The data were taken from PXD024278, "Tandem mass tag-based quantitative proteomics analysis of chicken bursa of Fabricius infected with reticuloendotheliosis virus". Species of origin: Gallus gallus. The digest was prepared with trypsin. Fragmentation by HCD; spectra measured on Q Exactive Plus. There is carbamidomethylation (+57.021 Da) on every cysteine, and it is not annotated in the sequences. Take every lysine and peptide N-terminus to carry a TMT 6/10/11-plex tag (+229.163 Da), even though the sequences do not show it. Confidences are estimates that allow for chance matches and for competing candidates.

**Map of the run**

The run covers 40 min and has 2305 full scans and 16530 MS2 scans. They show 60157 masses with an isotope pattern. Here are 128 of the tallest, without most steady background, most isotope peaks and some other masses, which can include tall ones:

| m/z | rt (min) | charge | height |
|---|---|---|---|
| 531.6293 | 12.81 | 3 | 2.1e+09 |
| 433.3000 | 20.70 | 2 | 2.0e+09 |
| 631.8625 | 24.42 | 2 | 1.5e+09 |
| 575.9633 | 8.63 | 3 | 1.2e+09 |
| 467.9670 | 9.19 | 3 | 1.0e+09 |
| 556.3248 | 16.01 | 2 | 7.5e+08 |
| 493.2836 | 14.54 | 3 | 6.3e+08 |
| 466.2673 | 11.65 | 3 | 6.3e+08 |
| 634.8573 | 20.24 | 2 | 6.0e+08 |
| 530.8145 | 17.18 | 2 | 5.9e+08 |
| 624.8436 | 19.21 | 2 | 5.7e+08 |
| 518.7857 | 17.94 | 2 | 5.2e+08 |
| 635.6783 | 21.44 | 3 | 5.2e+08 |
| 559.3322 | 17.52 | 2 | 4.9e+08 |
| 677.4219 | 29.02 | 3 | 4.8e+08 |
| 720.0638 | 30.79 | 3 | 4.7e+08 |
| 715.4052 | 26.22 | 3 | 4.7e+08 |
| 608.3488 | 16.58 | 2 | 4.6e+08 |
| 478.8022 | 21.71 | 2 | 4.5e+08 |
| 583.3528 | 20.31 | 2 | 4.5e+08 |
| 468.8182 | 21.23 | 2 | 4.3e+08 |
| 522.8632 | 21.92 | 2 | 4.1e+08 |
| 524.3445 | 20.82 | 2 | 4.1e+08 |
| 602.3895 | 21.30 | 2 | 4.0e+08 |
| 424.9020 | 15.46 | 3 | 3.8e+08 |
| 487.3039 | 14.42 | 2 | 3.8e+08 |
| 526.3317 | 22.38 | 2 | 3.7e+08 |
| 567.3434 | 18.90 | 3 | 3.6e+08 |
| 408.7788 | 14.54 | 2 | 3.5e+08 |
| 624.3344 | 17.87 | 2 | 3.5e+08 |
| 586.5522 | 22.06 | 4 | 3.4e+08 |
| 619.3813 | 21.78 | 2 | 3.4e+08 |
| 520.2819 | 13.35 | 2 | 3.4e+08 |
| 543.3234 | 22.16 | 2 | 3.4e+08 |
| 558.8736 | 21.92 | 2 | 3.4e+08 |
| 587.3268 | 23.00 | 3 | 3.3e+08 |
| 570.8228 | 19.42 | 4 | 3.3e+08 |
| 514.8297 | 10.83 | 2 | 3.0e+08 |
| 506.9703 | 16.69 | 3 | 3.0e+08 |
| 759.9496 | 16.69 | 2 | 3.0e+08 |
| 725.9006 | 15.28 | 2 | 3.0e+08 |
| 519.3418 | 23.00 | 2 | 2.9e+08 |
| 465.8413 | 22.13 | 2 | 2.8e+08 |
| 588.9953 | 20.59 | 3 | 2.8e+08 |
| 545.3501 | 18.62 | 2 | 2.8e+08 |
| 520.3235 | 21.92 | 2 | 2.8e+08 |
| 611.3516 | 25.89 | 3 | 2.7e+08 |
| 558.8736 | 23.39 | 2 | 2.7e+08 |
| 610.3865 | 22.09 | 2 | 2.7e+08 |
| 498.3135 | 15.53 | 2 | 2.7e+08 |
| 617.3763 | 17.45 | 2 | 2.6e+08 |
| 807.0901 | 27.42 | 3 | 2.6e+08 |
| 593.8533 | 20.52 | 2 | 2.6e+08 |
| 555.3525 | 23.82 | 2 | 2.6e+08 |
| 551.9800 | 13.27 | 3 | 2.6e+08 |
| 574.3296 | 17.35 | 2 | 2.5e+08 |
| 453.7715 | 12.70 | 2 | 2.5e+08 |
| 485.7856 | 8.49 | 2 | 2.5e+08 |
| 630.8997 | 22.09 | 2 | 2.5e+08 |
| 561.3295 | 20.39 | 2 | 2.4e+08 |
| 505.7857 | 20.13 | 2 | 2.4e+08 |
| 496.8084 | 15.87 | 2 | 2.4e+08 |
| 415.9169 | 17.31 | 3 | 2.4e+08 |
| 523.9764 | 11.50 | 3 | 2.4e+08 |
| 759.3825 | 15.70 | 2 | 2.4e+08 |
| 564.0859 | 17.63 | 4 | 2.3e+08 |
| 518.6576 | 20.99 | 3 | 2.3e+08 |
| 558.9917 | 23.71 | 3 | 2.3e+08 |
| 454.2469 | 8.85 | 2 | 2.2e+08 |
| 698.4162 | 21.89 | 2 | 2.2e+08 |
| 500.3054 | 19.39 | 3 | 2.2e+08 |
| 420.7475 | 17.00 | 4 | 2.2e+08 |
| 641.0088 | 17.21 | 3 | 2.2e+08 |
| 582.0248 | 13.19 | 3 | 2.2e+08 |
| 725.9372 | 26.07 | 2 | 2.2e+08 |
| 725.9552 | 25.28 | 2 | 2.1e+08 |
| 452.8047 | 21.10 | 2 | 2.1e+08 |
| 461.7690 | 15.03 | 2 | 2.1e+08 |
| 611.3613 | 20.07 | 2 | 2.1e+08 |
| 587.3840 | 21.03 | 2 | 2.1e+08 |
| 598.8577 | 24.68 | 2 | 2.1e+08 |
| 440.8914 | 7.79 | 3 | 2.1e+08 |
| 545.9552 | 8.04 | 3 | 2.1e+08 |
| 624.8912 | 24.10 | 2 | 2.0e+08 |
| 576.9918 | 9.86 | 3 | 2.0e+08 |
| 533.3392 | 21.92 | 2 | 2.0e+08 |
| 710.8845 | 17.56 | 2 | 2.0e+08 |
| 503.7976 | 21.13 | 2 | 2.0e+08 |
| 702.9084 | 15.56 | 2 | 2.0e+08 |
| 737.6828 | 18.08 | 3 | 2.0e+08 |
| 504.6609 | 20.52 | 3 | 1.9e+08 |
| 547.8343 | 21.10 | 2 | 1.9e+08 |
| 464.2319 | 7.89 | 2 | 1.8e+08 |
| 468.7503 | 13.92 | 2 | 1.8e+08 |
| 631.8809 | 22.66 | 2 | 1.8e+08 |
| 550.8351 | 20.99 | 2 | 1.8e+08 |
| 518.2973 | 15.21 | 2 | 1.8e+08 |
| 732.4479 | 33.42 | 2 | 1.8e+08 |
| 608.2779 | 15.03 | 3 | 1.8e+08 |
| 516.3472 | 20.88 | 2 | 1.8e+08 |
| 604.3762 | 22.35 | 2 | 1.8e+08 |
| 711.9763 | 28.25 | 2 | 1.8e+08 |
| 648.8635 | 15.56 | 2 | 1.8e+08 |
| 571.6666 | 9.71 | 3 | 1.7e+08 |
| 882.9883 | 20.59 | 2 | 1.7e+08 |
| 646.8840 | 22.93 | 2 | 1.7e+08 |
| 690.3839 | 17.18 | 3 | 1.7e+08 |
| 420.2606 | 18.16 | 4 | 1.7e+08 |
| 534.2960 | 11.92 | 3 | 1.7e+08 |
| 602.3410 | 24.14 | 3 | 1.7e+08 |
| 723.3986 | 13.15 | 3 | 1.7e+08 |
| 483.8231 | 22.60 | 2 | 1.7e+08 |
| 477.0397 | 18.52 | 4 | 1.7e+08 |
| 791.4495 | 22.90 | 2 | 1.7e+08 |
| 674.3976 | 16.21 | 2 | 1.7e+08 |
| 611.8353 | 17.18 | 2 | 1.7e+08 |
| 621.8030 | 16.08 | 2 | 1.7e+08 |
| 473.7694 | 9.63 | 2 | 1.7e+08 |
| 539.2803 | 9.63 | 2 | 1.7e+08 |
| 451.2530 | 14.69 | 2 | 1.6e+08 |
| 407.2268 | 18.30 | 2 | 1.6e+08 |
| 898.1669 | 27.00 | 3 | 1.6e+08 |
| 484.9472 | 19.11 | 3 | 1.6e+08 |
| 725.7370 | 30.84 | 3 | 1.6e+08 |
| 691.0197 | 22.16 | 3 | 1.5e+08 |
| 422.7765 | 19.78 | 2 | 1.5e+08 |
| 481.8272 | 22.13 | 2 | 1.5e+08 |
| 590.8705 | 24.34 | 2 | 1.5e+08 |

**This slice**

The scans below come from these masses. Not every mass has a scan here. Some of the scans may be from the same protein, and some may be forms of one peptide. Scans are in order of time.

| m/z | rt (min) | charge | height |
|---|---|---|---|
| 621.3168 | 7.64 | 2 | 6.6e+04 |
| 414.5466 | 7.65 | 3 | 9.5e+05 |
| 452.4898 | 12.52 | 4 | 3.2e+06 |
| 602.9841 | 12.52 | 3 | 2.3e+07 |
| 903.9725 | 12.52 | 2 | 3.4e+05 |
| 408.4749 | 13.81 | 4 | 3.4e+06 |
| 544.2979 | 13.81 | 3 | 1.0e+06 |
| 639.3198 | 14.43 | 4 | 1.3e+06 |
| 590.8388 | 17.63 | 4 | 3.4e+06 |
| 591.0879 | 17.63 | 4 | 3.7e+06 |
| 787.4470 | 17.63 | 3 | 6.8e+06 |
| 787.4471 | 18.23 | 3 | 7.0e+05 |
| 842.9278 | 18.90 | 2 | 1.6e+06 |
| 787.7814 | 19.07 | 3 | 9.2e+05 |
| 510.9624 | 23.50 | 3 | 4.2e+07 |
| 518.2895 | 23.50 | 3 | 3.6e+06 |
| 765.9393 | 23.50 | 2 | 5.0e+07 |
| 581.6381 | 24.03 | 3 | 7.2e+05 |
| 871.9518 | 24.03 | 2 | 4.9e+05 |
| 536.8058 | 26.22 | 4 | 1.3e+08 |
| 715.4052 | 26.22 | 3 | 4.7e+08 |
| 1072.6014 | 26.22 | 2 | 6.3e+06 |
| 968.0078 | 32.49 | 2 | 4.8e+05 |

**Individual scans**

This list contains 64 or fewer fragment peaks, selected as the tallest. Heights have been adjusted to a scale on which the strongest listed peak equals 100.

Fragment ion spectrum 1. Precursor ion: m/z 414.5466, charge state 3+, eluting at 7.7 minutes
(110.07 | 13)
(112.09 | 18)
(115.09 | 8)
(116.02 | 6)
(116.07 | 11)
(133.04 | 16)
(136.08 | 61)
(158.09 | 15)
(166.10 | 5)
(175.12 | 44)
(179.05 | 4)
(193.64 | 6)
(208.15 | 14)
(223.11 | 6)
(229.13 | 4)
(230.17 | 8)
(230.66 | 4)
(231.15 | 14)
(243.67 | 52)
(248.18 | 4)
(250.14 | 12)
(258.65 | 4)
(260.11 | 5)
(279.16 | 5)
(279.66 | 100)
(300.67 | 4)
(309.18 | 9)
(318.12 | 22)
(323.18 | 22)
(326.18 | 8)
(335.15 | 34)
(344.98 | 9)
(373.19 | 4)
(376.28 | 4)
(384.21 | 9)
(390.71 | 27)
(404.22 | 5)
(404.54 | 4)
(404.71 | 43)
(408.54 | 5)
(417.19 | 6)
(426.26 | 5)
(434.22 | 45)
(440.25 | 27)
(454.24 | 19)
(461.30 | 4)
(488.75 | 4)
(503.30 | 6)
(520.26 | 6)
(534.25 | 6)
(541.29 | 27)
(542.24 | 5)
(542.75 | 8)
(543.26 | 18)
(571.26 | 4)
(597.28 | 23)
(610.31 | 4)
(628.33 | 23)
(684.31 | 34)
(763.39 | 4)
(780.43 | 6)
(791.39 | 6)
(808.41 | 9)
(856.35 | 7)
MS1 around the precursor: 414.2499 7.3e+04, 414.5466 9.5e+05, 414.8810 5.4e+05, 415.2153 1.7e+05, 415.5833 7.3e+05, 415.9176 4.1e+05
Candidates, best first:
1. RGDSYVCR (very high)
What each peak is: {"112.09": "R-NH3 immonium", "133.04": "C(cam) immonium", "136.08": "Y immonium", "158.09": "y1-NH3", "175.12": "y1", "193.64": "b1^2+", "230.17": "intact tag", "260.11": "int(VC)", "279.66": "b3^2+", "318.12": "y2-NH3", "323.18": "b4^2+", "335.15": "y2", "404.71": "b5^2+", "408.54": "precursor-H2O^3+", "417.19": "y3-NH3", "426.26": "b2-NH3", "434.22": "y3", "454.24": "b6^2+", "534.25": "b7^2+", "541.29": "b3-NH3", "597.28": "y4", "628.33": "b4-NH3", "684.31": "y5", "791.39": "b5-NH3", "808.41": "b5", "856.35": "y7"}

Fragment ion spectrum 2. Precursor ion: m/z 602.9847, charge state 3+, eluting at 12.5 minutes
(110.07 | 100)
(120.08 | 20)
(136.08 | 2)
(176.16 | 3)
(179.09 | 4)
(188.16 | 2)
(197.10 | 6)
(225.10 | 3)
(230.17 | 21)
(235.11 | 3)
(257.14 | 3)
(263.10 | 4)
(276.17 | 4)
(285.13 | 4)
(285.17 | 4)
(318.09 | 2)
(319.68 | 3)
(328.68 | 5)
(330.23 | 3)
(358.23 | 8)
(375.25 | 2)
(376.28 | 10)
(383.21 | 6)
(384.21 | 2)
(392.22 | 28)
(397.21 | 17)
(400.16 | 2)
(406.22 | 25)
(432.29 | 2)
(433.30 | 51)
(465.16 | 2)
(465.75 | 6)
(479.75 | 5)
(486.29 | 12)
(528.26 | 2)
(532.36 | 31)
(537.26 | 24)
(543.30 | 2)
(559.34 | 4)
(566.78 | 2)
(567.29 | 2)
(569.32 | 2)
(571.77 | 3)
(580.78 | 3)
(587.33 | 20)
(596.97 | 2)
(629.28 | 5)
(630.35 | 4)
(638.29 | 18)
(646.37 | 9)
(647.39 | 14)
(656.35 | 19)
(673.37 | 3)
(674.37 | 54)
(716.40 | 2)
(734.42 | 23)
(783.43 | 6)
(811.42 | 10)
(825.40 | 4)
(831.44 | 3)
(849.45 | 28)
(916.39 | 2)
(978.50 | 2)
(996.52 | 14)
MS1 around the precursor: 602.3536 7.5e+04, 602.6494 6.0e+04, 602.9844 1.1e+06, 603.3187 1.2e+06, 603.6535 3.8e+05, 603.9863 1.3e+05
Candidates, best first:
1. QQTSHFDSDVGK (very high)
What each peak is: {"110.07": "H immonium", "120.08": "F immonium", "197.10": "int(SH-CO)", "225.10": "int(SH)", "230.17": "intact tag", "235.11": "int(FD-CO)", "257.14": "int(HF-CO)", "263.10": "int(FD)", "285.13": "int(HF)", "318.09": "int(DSD)", "330.23": "a1", "358.23": "b1", "376.28": "y1", "397.21": "b5-H2O^2+", "400.16": "int(HFD)", "406.22": "b5^2+", "433.30": "y2", "465.16": "int(FDSD)", "479.75": "b6^2+", "486.29": "b2", "528.26": "b7-H2O^2+", "532.36": "y3", "537.26": "b7^2+", "559.34": "a3", "567.29": "y8^2+", "569.32": "b3-H2O", "571.77": "b8-H2O^2+", "580.78": "b8^2+", "587.33": "b3", "596.97": "precursor-H2O^3+", "629.28": "b9-H2O^2+", "638.29": "b9^2+", "646.37": "a4", "647.39": "y4", "656.35": "b4-H2O", "674.37": "b4", "734.42": "y5", "783.43": "a5", "811.42": "b5", "831.44": "y6-H2O", "849.45": "y6", "978.50": "y7-H2O", "996.52": "y7"}

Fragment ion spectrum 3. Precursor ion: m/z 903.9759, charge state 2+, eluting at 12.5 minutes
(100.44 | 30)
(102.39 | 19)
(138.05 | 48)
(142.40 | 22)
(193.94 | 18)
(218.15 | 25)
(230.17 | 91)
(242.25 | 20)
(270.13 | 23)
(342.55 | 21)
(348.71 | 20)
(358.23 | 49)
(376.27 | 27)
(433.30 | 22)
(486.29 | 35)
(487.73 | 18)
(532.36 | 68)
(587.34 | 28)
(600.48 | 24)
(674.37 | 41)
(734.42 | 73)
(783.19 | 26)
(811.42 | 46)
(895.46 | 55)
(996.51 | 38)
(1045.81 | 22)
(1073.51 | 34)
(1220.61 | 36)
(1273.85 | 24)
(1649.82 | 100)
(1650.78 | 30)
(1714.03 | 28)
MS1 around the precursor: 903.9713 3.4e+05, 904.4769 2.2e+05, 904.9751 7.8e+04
Same neutral mass as scan 2, in a different charge state and at about the same time. The peaks in common include scan 2's b3, b4, b5, y1, y2, y3, y5 and y7.
Candidates, best first:
1. QQTSHFDSDVGK (very high)
What each peak is: {"230.17": "intact tag", "358.23": "b1", "376.27": "y1", "433.30": "y2", "486.29": "b2", "532.36": "y3", "587.34": "b3", "674.37": "b4", "734.42": "y5", "811.42": "b5", "895.46": "precursor-NH3^2+", "996.51": "y7", "1073.51": "b7", "1220.61": "y9"}

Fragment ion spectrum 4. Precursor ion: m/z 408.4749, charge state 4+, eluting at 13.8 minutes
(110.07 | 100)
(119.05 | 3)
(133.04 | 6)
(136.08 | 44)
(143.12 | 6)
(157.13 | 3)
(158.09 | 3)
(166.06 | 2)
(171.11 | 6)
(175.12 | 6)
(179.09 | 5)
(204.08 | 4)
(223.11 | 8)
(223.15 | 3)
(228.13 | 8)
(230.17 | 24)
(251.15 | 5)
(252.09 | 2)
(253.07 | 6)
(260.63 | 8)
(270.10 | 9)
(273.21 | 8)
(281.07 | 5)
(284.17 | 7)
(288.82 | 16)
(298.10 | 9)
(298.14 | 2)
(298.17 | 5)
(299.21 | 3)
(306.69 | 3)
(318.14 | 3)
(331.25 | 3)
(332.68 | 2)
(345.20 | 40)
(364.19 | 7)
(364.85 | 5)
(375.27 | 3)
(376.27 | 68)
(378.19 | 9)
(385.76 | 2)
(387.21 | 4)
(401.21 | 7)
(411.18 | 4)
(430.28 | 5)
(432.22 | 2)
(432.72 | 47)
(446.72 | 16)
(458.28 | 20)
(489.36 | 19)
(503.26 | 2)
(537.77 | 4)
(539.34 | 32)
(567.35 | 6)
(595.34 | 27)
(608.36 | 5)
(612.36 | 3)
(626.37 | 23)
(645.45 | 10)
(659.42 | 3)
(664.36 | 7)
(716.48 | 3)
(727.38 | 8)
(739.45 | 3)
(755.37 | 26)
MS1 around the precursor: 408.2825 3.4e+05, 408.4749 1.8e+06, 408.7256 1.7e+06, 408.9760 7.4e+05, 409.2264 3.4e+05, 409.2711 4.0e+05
Candidates, best first:
1. DLHCHLSYK (very high)
What each peak is: {"110.07": "H immonium", "133.04": "C(cam) immonium", "136.08": "Y immonium", "223.15": "int(LH-CO)", "230.17": "intact tag", "251.15": "int(LH)", "270.10": "int(HC-CO)", "298.10": "int(HC)", "298.14": "b5^3+", "298.17": "b3^2+", "345.20": "b1", "364.85": "b7^3+", "376.27": "y1", "378.19": "b4^2+", "411.18": "int(LHC)", "430.28": "a2", "446.72": "b5^2+", "458.28": "b2", "503.26": "b6^2+", "537.77": "b7-H2O^2+", "539.34": "y2", "567.35": "a3", "595.34": "b3", "608.36": "y3-H2O", "626.37": "y3", "727.38": "a4", "739.45": "y4", "755.37": "b4"}

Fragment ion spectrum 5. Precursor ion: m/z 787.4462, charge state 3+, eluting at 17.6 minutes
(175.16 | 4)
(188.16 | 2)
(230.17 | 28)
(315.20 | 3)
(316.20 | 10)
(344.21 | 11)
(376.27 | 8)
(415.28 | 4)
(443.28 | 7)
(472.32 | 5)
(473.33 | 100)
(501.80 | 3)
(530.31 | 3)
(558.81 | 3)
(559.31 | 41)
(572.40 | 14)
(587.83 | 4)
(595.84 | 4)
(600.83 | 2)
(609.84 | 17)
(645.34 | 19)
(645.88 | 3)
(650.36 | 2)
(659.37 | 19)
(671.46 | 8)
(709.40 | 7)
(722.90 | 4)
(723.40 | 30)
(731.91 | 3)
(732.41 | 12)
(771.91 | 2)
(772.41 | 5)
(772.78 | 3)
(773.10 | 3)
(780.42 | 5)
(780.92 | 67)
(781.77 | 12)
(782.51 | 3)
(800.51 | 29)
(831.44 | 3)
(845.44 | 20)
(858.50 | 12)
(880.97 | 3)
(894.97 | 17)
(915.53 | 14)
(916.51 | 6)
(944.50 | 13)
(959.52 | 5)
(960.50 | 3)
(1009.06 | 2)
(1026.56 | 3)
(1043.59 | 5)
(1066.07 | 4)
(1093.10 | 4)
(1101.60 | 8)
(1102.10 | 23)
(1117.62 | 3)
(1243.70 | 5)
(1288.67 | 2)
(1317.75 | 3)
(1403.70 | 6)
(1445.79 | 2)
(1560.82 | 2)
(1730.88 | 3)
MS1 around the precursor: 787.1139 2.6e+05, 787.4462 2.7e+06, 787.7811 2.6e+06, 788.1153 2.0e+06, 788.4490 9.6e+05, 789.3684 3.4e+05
Candidates, best first:
1. NVSDKDTVQN[+0.9840]EVVPK (very high)
What each peak is: {"230.17": "intact tag", "344.21": "b1", "376.27": "y1", "415.28": "a2", "443.28": "b2", "473.33": "y2", "501.80": "b5^2+", "530.31": "b3", "559.31": "b6^2+", "572.40": "y3", "600.83": "b7-H2O^2+", "609.84": "b7^2+", "645.34": "b4", "650.36": "b8-H2O^2+", "659.37": "b8^2+", "671.46": "y4", "723.40": "b9^2+", "771.91": "b10-H2O^2+", "780.92": "b10^2+", "781.77": "precursor-NH3^3+", "800.51": "y5", "845.44": "b11^2+", "858.50": "y11^2+", "894.97": "b12^2+", "915.53": "y6", "944.50": "b13^2+", "959.52": "y13^2+", "1009.06": "y14^2+", "1026.56": "y7-NH3", "1043.59": "y7", "1117.62": "b6", "1243.70": "y9", "1317.75": "b8", "1445.79": "b9", "1560.82": "b10"}

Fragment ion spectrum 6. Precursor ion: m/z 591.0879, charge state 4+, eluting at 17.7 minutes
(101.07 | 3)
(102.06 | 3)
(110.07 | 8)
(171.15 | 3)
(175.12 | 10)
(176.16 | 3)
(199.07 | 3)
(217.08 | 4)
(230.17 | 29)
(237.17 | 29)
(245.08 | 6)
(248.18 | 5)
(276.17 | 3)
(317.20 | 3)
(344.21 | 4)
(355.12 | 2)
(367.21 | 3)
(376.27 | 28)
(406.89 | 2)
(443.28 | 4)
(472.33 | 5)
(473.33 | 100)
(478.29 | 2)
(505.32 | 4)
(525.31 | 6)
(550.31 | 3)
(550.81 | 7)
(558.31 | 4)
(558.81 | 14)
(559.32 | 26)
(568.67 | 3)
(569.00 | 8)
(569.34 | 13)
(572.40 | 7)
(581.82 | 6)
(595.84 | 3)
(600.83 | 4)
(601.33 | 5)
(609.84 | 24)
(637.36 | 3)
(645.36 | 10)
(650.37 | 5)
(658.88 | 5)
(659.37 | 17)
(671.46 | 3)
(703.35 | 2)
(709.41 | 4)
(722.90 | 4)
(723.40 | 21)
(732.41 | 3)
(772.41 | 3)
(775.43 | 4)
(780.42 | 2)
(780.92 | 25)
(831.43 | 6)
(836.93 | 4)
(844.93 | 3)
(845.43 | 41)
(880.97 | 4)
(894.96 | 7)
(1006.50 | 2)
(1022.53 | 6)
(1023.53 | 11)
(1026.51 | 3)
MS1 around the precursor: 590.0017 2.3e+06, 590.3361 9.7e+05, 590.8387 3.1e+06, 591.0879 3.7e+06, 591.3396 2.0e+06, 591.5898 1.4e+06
Candidates, best first:
1. NVSDKDTVQN[+0.9840]EVVPK selected as M+1 (high)
What each peak is: {"101.07": "Q immonium", "102.06": "E immonium", "199.07": "int(DT-H2O)", "217.08": "int(DT)", "230.17": "intact tag", "237.17": "y2^2+", "245.08": "int(N[+0.9840]E)", "344.21": "b1", "376.27": "y1", "443.28": "b2", "473.33": "y2", "550.31": "b6-H2O^2+", "550.81": "b6-H2O^2+ 13C", "559.32": "b6^2+", "572.40": "y3", "600.83": "b7-H2O^2+", "601.33": "b7-H2O^2+ 13C", "609.84": "b7^2+", "650.37": "b8-H2O^2+", "659.37": "b8^2+", "671.46": "y4", "723.40": "b9^2+", "772.41": "b10-NH3^2+", "780.92": "b10^2+", "836.93": "b11-NH3^2+", "845.43": "b11^2+", "894.96": "b12^2+"}

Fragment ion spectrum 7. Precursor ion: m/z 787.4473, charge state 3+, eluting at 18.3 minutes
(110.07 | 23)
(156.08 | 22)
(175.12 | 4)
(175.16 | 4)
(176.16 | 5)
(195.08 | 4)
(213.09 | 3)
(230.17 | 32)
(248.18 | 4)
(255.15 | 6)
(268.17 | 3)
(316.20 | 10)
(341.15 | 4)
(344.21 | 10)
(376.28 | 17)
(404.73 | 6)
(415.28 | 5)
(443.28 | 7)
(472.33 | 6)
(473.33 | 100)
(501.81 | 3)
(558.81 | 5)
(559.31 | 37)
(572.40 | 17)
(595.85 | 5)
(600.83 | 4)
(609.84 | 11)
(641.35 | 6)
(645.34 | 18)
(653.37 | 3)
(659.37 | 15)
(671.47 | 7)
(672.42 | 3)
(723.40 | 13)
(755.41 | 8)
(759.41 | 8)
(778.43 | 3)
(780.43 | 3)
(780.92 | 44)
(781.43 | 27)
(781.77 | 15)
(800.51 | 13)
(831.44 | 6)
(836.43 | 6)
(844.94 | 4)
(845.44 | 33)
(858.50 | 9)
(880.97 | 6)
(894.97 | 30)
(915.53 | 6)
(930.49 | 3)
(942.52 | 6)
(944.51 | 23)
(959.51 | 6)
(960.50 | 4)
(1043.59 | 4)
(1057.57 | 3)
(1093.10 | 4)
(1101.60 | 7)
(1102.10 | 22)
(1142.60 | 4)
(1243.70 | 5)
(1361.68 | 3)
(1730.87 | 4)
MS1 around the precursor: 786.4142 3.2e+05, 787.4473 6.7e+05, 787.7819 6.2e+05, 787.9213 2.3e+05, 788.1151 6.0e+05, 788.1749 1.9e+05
The same precursor as scan 5. Recurring here: that scan's y1, y2, y3, y4, y5, y6, y7 and y11^2+.
Candidates, best first:
1. NVSDKDTVQN[+0.9840]EVVPK (very high)
What each peak is: {"230.17": "intact tag", "344.21": "b1", "376.28": "y1", "415.28": "a2", "443.28": "b2", "473.33": "y2", "559.31": "b6^2+", "572.40": "y3", "600.83": "b7-H2O^2+", "609.84": "b7^2+", "645.34": "b4", "659.37": "b8^2+", "671.47": "y4", "723.40": "b9^2+", "780.92": "b10^2+", "781.77": "precursor-NH3^3+", "800.51": "y5", "836.43": "b11-H2O^2+", "845.44": "b11^2+", "858.50": "y11^2+", "894.97": "b12^2+", "915.53": "y6", "944.51": "b13^2+", "1043.59": "y7"}

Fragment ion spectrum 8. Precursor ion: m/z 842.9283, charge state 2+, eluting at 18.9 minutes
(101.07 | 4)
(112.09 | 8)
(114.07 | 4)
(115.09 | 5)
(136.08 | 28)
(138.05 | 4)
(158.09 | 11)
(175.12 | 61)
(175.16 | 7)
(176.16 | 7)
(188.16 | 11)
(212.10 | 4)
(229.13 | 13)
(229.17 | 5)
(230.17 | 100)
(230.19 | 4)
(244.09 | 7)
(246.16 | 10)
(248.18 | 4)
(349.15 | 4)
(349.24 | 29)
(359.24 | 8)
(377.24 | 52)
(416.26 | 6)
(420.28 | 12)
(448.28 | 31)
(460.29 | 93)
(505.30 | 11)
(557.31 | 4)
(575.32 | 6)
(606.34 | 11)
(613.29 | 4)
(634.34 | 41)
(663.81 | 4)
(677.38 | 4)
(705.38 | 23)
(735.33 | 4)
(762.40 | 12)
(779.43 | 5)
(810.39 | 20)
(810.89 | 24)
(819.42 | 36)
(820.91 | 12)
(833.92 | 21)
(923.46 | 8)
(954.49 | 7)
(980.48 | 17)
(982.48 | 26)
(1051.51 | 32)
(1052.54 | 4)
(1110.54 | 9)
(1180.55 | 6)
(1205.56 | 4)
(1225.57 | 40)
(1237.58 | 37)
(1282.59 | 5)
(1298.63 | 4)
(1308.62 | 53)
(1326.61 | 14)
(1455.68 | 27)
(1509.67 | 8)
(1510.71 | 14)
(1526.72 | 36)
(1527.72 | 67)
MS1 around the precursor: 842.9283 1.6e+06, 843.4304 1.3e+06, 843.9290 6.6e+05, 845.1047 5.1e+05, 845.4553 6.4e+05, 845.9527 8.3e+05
Candidates, best first:
1. FAGEAGGYQDTIAR (very high)
What each peak is: {"101.07": "Q immonium", "112.09": "R-NH3 immonium", "136.08": "Y immonium", "158.09": "y1-NH3", "175.12": "y1", "229.13": "y2-NH3", "230.17": "intact tag", "244.09": "int(QD)", "246.16": "y2", "349.15": "int(GYQ)", "349.24": "a1", "359.24": "y3", "377.24": "b1", "420.28": "a2", "448.28": "b2", "460.29": "y4", "505.30": "b3", "557.31": "y5-H2O", "575.32": "y5", "606.34": "a4", "634.34": "b4", "677.38": "a5", "705.38": "b5", "762.40": "b6", "819.42": "b7", "833.92": "precursor-H2O^2+", "923.46": "y8", "954.49": "a8", "980.48": "y9", "982.48": "b8", "1051.51": "y10", "1110.54": "b9", "1180.55": "y11", "1225.57": "b10", "1237.58": "y12", "1308.62": "y13", "1326.61": "b11"}

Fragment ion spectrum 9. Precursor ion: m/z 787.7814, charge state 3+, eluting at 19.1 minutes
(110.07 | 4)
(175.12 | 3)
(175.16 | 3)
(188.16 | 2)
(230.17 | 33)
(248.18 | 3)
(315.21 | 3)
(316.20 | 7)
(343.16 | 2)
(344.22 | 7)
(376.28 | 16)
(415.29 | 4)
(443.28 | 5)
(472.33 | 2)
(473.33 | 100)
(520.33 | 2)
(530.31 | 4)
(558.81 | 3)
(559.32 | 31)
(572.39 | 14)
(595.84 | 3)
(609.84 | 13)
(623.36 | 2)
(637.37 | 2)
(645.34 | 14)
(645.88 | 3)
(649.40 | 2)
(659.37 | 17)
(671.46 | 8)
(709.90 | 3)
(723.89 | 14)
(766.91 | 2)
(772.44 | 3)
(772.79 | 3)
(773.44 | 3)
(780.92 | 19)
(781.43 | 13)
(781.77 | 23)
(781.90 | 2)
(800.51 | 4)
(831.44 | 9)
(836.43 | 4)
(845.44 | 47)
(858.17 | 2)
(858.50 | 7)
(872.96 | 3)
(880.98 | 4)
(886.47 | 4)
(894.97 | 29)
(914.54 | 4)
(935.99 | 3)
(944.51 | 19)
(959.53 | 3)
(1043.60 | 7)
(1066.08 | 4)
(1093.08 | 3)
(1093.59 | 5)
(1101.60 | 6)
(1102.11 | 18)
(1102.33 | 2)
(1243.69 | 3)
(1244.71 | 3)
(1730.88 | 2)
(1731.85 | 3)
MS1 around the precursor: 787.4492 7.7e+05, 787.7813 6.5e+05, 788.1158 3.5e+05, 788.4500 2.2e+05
Candidates, best first:
1. NVSDKDTVQ[+0.9840]NEVVPK selected as M+1 (high)
What each peak is: {"230.17": "intact tag", "343.16": "int(VQ[+0.9840]N)", "344.22": "b1", "376.28": "y1", "415.29": "a2", "443.28": "b2", "473.33": "y2", "530.31": "b3", "559.32": "b6^2+", "572.39": "y3", "609.84": "b7^2+", "645.34": "b4", "659.37": "b8^2+", "671.46": "y4", "723.89": "b9^2+", "780.92": "b10^2+", "781.77": "precursor-NH3^3+", "800.51": "y5", "836.43": "b11-H2O^2+", "845.44": "b11^2+", "858.50": "y11^2+", "886.47": "b12-NH3^2+", "894.97": "b12^2+", "914.54": "y6", "935.99": "b13-NH3^2+", "944.51": "b13^2+", "959.53": "y13^2+", "1043.60": "y7", "1243.69": "y9"}

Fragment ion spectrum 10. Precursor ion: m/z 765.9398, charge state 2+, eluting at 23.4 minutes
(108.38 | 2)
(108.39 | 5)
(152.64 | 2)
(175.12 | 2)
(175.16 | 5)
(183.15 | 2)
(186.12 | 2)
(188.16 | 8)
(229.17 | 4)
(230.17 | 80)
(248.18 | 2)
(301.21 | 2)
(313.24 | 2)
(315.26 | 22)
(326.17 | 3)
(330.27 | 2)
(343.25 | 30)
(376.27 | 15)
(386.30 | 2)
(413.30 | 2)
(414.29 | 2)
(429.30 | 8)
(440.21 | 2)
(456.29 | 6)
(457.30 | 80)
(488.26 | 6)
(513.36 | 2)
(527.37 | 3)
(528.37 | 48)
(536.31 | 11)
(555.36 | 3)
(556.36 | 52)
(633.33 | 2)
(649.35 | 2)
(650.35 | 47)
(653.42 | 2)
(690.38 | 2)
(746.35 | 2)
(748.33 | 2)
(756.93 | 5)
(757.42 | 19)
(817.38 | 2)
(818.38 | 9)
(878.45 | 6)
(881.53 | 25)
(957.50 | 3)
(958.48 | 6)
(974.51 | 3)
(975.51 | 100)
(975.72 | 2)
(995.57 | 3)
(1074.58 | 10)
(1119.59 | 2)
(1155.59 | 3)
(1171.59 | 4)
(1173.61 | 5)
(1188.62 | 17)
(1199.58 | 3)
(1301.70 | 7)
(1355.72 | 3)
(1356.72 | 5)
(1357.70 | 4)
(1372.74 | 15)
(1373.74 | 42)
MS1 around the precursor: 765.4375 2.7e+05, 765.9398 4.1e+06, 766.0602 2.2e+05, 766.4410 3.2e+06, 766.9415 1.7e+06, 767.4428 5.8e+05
Candidates, best first:
1. LNVPLDNCK (very high)
What each peak is: {"230.17": "intact tag", "315.26": "a1", "326.17": "int(PLD)", "343.25": "b1", "376.27": "y1", "429.30": "a2", "440.21": "int(PLDN)", "457.30": "b2", "488.26": "y6^2+", "528.37": "a3", "536.31": "y2", "556.36": "b3", "650.35": "y3", "653.42": "b4", "756.93": "precursor-H2O^2+", "757.42": "precursor-NH3^2+", "878.45": "y5", "881.53": "b6", "957.50": "y6-H2O", "958.48": "y6-NH3", "975.51": "y6", "995.57": "b7", "1074.58": "y7", "1155.59": "b8", "1171.59": "y8-NH3", "1188.62": "y8"}

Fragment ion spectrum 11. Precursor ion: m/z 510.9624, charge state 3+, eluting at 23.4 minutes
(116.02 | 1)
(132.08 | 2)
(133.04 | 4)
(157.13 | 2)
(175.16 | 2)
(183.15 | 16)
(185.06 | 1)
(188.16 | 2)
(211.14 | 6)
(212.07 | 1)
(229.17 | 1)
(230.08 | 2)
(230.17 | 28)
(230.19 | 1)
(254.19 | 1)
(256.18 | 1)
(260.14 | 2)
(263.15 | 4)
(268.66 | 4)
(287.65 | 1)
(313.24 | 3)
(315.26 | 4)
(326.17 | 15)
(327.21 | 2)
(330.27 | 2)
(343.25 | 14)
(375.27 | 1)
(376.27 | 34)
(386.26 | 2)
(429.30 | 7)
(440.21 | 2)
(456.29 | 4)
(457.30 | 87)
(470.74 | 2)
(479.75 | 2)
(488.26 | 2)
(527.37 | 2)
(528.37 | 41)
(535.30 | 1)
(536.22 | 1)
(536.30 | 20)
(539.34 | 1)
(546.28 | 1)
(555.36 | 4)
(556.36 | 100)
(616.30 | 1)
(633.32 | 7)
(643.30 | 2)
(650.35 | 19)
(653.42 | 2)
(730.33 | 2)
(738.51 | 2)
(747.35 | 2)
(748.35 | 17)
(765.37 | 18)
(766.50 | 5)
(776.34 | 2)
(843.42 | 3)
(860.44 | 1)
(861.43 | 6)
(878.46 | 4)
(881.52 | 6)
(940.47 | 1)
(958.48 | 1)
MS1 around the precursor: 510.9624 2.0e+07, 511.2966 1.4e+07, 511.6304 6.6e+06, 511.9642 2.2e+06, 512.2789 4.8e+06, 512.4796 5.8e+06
The same neutral mass as scan 10, in a different charge state and at about the same time. The peaks in common include that scan's b3, b4, b6, y1, y2, y3, y5 and y6^2+.
Candidates, best first:
1. LNVPLDNCK (very high)
What each peak is: {"133.04": "C(cam) immonium", "183.15": "int(PL-CO)", "211.14": "int(PL)", "230.08": "int(DN)", "230.17": "intact tag", "260.14": "y2-NH3^2+", "268.66": "y2^2+", "315.26": "a1", "326.17": "int(PLD)", "343.25": "b1", "376.27": "y1", "429.30": "a2", "440.21": "int(PLDN)", "457.30": "b2", "479.75": "y6-NH3^2+", "488.26": "y6^2+", "528.37": "a3", "536.30": "y2", "539.34": "b3-NH3", "556.36": "b3", "633.32": "y3-NH3", "650.35": "y3", "653.42": "b4", "738.51": "a5", "748.35": "y4-NH3", "765.37": "y4", "766.50": "b5", "860.44": "y5-H2O", "861.43": "y5-NH3", "878.46": "y5", "881.52": "b6", "958.48": "y6-NH3"}

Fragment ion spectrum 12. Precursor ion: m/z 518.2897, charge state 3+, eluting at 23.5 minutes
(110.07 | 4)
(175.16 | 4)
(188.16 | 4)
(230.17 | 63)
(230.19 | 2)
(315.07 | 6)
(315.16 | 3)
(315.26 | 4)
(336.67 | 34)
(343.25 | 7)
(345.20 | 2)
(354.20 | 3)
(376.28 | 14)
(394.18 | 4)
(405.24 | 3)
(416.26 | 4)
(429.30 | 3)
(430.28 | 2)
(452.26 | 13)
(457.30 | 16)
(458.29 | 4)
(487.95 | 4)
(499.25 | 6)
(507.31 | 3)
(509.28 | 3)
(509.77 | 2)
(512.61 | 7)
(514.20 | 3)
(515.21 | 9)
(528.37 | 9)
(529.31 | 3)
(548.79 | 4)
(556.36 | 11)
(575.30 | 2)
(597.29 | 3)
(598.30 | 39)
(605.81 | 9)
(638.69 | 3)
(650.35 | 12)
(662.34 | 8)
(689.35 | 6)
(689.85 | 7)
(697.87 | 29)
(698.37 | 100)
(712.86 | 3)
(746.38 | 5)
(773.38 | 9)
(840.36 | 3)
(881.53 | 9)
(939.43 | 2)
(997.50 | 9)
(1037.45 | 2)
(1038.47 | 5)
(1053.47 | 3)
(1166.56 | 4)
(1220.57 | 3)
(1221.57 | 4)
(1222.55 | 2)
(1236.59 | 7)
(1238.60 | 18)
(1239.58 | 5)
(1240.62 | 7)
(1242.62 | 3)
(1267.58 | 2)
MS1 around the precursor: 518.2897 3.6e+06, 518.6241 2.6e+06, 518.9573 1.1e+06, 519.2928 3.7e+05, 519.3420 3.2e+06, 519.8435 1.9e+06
Compared with scan 11, this peptide measures about 21.98 Da heavier. Recurring here: scan 11's b1, b2, b3, y1 and y3. Moved by the same mass, divided by the ion's charge: scan 11's y6^2+ to 499.25.
Candidates, best first:
1. LNVPLDNCK and a sodium ion in place of a proton (+21.982 Da), position not fixed by the fragments (high)
What each peak is: {"230.17": "intact tag", "315.26": "a1", "343.25": "b1", "376.28": "y1", "394.18": "y4^2+", "429.30": "a2", "457.30": "b2", "499.25": "y6^2+", "512.61": "precursor-NH3^3+", "528.37": "a3", "548.79": "y7^2+", "556.36": "b3", "597.29": "y8-NH3^2+", "605.81": "y8^2+", "650.35": "y3", "997.50": "y6"}

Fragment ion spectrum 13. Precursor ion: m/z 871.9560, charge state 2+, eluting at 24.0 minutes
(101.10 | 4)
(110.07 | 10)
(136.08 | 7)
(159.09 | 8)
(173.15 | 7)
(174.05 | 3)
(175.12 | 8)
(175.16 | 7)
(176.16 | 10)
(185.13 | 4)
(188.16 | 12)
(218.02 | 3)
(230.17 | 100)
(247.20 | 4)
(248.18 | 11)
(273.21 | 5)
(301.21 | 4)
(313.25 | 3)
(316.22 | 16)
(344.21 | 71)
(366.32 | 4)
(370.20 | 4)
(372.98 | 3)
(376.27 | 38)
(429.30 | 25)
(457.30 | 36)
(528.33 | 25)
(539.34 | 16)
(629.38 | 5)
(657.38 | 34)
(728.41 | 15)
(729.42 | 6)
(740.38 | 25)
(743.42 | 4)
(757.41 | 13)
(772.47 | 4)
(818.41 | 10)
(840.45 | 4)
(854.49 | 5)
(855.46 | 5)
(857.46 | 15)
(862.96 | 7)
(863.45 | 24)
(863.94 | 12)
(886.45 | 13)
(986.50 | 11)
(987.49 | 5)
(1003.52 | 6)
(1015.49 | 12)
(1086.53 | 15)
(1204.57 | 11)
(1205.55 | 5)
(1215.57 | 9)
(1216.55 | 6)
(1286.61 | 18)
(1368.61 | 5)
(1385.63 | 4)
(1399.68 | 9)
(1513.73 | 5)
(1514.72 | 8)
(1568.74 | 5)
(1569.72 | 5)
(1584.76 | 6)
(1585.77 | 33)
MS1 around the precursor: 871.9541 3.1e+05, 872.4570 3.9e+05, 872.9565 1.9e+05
Candidates, best first:
1. NIAEAEEW[+31.9898]YK (high)
What each peak is: {"136.08": "Y immonium", "159.09": "W immonium", "185.13": "int(IA)", "230.17": "intact tag", "316.22": "a1", "344.21": "b1", "376.27": "y1", "429.30": "a2", "457.30": "b2", "528.33": "b3", "539.34": "y2", "629.38": "a4", "657.38": "b4", "728.41": "b5", "740.38": "y3-NH3", "757.41": "y3", "857.46": "b6", "862.96": "precursor-H2O^2+", "886.45": "y4", "986.50": "b7", "1015.49": "y5", "1086.53": "y6", "1204.57": "b8", "1215.57": "y7", "1286.61": "y8", "1399.68": "y9"}

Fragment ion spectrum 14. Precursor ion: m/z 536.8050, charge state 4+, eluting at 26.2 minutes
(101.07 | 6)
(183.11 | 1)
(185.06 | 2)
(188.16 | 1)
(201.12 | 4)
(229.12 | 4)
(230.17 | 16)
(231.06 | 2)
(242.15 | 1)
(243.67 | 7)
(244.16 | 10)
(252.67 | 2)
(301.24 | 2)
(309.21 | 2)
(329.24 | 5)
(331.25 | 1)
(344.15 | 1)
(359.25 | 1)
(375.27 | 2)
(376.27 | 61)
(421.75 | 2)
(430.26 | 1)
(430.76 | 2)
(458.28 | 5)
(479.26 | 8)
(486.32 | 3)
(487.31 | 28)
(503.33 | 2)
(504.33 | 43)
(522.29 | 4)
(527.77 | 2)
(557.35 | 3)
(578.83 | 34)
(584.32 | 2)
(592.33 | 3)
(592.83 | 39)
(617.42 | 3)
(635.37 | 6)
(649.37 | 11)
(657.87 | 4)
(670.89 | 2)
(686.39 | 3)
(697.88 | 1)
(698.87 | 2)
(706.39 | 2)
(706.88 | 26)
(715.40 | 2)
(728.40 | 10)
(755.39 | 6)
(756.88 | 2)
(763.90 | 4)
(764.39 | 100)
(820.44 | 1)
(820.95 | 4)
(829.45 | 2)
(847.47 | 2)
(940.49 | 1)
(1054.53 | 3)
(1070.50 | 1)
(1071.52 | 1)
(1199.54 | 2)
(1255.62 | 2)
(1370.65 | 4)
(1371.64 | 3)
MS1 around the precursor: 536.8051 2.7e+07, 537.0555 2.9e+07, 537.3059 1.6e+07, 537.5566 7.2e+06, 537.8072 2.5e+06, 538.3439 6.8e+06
Candidates, best first:
1. VEVERDNLLDDLQK (very high)
What each peak is: {"101.07": "Q immonium", "201.12": "int(EV-CO)", "229.12": "int(EV)", "230.17": "intact tag", "231.06": "int(DD)", "242.15": "int(LQ)", "244.16": "y2-NH3^2+", "252.67": "y2^2+", "301.24": "a1", "309.21": "y3^2+", "329.24": "b1", "344.15": "int(LDD)", "359.25": "y1-NH3", "376.27": "y1", "421.75": "b5^2+", "458.28": "b2", "479.26": "b6^2+", "486.32": "y2-H2O", "487.31": "y2-NH3", "504.33": "y2", "527.77": "b7-NH3^2+", "557.35": "b3", "584.32": "b8-NH3^2+", "592.83": "b8^2+", "617.42": "y3", "649.37": "b9^2+", "686.39": "b4", "697.88": "b10-H2O^2+", "706.88": "b10^2+", "715.40": "precursor^3+", "755.39": "b11-H2O^2+", "764.39": "b11^2+", "847.47": "y5", "940.49": "b6-NH3", "1054.53": "b7-NH3"}

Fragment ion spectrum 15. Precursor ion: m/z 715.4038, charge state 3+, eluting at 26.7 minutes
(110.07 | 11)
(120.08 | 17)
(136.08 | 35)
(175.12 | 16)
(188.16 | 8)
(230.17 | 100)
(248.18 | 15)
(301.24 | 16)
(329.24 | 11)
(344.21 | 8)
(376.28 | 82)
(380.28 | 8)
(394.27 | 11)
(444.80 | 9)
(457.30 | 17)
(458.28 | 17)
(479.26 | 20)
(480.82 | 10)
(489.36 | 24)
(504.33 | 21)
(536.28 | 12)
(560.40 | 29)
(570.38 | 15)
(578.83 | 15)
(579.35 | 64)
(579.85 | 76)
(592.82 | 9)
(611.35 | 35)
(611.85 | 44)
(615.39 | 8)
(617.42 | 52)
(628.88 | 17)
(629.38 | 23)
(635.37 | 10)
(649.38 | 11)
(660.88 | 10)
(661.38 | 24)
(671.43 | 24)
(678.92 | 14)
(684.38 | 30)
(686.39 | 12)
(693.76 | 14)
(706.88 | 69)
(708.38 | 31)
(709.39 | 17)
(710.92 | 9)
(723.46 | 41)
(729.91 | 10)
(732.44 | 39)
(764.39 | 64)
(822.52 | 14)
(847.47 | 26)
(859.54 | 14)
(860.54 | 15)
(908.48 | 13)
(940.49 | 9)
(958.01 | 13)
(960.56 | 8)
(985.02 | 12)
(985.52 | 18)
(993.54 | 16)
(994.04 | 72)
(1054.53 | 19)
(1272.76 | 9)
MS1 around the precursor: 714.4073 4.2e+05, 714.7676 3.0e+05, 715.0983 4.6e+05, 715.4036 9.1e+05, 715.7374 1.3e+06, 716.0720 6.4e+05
The same neutral mass as scan 14, in a different charge state. Recurring here: that scan's b6^2+, b8^2+, b10^2+, b11^2+, y1, y2, y3 and y5.
Candidates, best first:
1. VEVERDNLLDDLQK (very high)
What each peak is: {"230.17": "intact tag", "301.24": "a1", "329.24": "b1", "376.28": "y1", "458.28": "b2", "479.26": "b6^2+", "504.33": "y2", "536.28": "b7^2+", "592.82": "b8^2+", "617.42": "y3", "686.39": "b4", "706.88": "b10^2+", "709.39": "precursor-H2O^3+", "729.91": "y10^2+", "732.44": "y4", "764.39": "b11^2+", "847.47": "y5", "908.48": "y13^2+", "940.49": "b6-NH3", "960.56": "y6", "1054.53": "b7-NH3"}

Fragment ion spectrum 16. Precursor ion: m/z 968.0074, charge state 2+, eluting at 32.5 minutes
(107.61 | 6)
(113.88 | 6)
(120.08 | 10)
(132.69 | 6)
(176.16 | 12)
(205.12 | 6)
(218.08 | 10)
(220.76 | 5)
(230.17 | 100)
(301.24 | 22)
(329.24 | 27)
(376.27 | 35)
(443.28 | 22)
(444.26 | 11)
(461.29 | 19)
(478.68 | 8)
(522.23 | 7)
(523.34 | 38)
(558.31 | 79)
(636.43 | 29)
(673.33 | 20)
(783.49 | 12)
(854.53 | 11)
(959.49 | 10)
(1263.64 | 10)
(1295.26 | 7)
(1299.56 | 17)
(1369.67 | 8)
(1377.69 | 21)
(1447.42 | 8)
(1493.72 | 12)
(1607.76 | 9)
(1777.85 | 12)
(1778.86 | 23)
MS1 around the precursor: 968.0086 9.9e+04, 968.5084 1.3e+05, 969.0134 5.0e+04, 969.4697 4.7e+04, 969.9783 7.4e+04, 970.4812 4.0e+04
Candidates, best first:
1. VNN[+0.9840]DFTCAFIFK (moderate)
2. VN[+0.9840]NDFTCAFIFK (very low)
What each peak is for the first candidate: {"120.08": "F immonium", "230.17": "intact tag", "301.24": "a1", "329.24": "b1", "376.27": "y1", "443.28": "b2", "523.34": "y2", "558.31": "b3", "636.43": "y3", "673.33": "b4", "783.49": "y4", "854.53": "y5", "959.49": "precursor-NH3^2+", "1299.56": "b9", "1377.69": "y9"}

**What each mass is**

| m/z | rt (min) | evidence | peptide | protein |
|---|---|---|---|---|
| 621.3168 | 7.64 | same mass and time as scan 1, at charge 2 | RGDSYVCR | B-LB |
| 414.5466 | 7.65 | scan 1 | RGDSYVCR | B-LB |
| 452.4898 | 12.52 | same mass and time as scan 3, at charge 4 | QQTSHFDSDVGK | B-LB |
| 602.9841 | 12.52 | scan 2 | QQTSHFDSDVGK | B-LB |
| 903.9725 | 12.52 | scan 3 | QQTSHFDSDVGK | B-LB |
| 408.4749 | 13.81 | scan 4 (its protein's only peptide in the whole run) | DLHCHLSYK | VNN2 (rests on one peptide) |
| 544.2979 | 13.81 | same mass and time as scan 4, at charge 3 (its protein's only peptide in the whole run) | DLHCHLSYK | VNN2 (rests on one peptide) |
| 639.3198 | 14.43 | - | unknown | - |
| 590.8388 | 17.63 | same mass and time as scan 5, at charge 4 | NVSDKDTVQN[+0.9840]EVVPK | Protein-glutamine gamma-glutamyltransferase 4 (Q5ZK99) |
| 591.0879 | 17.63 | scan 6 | NVSDKDTVQN[+0.9840]EVVPK selected as M+1 | Protein-glutamine gamma-glutamyltransferase 4 (Q5ZK99) |
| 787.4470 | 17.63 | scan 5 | NVSDKDTVQN[+0.9840]EVVPK | Protein-glutamine gamma-glutamyltransferase 4 (Q5ZK99) |
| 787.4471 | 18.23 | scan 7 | NVSDKDTVQN[+0.9840]EVVPK | Protein-glutamine gamma-glutamyltransferase 4 (Q5ZK99) |
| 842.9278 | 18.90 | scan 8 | FAGEAGGYQDTIAR | DES |
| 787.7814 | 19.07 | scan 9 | NVSDKDTVQ[+0.9840]NEVVPK selected as M+1 | Protein-glutamine gamma-glutamyltransferase 4 (Q5ZK99) |
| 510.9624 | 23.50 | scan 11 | LNVPLDNCK | Protein-glutamine gamma-glutamyltransferase 4 (Q5ZK99) |
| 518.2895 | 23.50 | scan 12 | LNVPLDNCK plus a sodium ion in place of a proton (+21.982 Da), site not determined | Protein-glutamine gamma-glutamyltransferase 4 (Q5ZK99) |
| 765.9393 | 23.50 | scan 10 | LNVPLDNCK | Protein-glutamine gamma-glutamyltransferase 4 (Q5ZK99) |
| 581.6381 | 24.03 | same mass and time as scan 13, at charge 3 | NIAEAEEW[+31.9898]YK | DES |
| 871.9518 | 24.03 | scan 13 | NIAEAEEW[+31.9898]YK | DES |
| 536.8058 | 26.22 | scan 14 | VEVERDNLLDDLQK | DES |
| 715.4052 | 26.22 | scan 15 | VEVERDNLLDDLQK | DES |
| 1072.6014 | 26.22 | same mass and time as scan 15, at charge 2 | VEVERDNLLDDLQK | DES |
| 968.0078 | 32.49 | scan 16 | VNN[+0.9840]DFTCAFIFK (uncertain) | Protein-glutamine gamma-glutamyltransferase 4 (Q5ZK99) |

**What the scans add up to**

- Scans 1, 2 and 3: 2 peptides of MHC class II antigen beta chain (B-LB, F1C6X1). These scans cover residues 61-72 and 193-200 of its 263 residues.
- Scans 5, 6, 7, 9, 10, 11, 12 and 16: 3 peptides of Protein-glutamine gamma-glutamyltransferase 4 (RCJMB04_12c19, Q5ZK99). These scans cover residues 479-493, 624-635 and 638-646 of its 709 residues.
- Scans 8, 13, 14 and 15: 3 peptides of Desmin (DES, P02542). These scans cover residues 168-181, 280-289 and 348-361 of its 464 residues.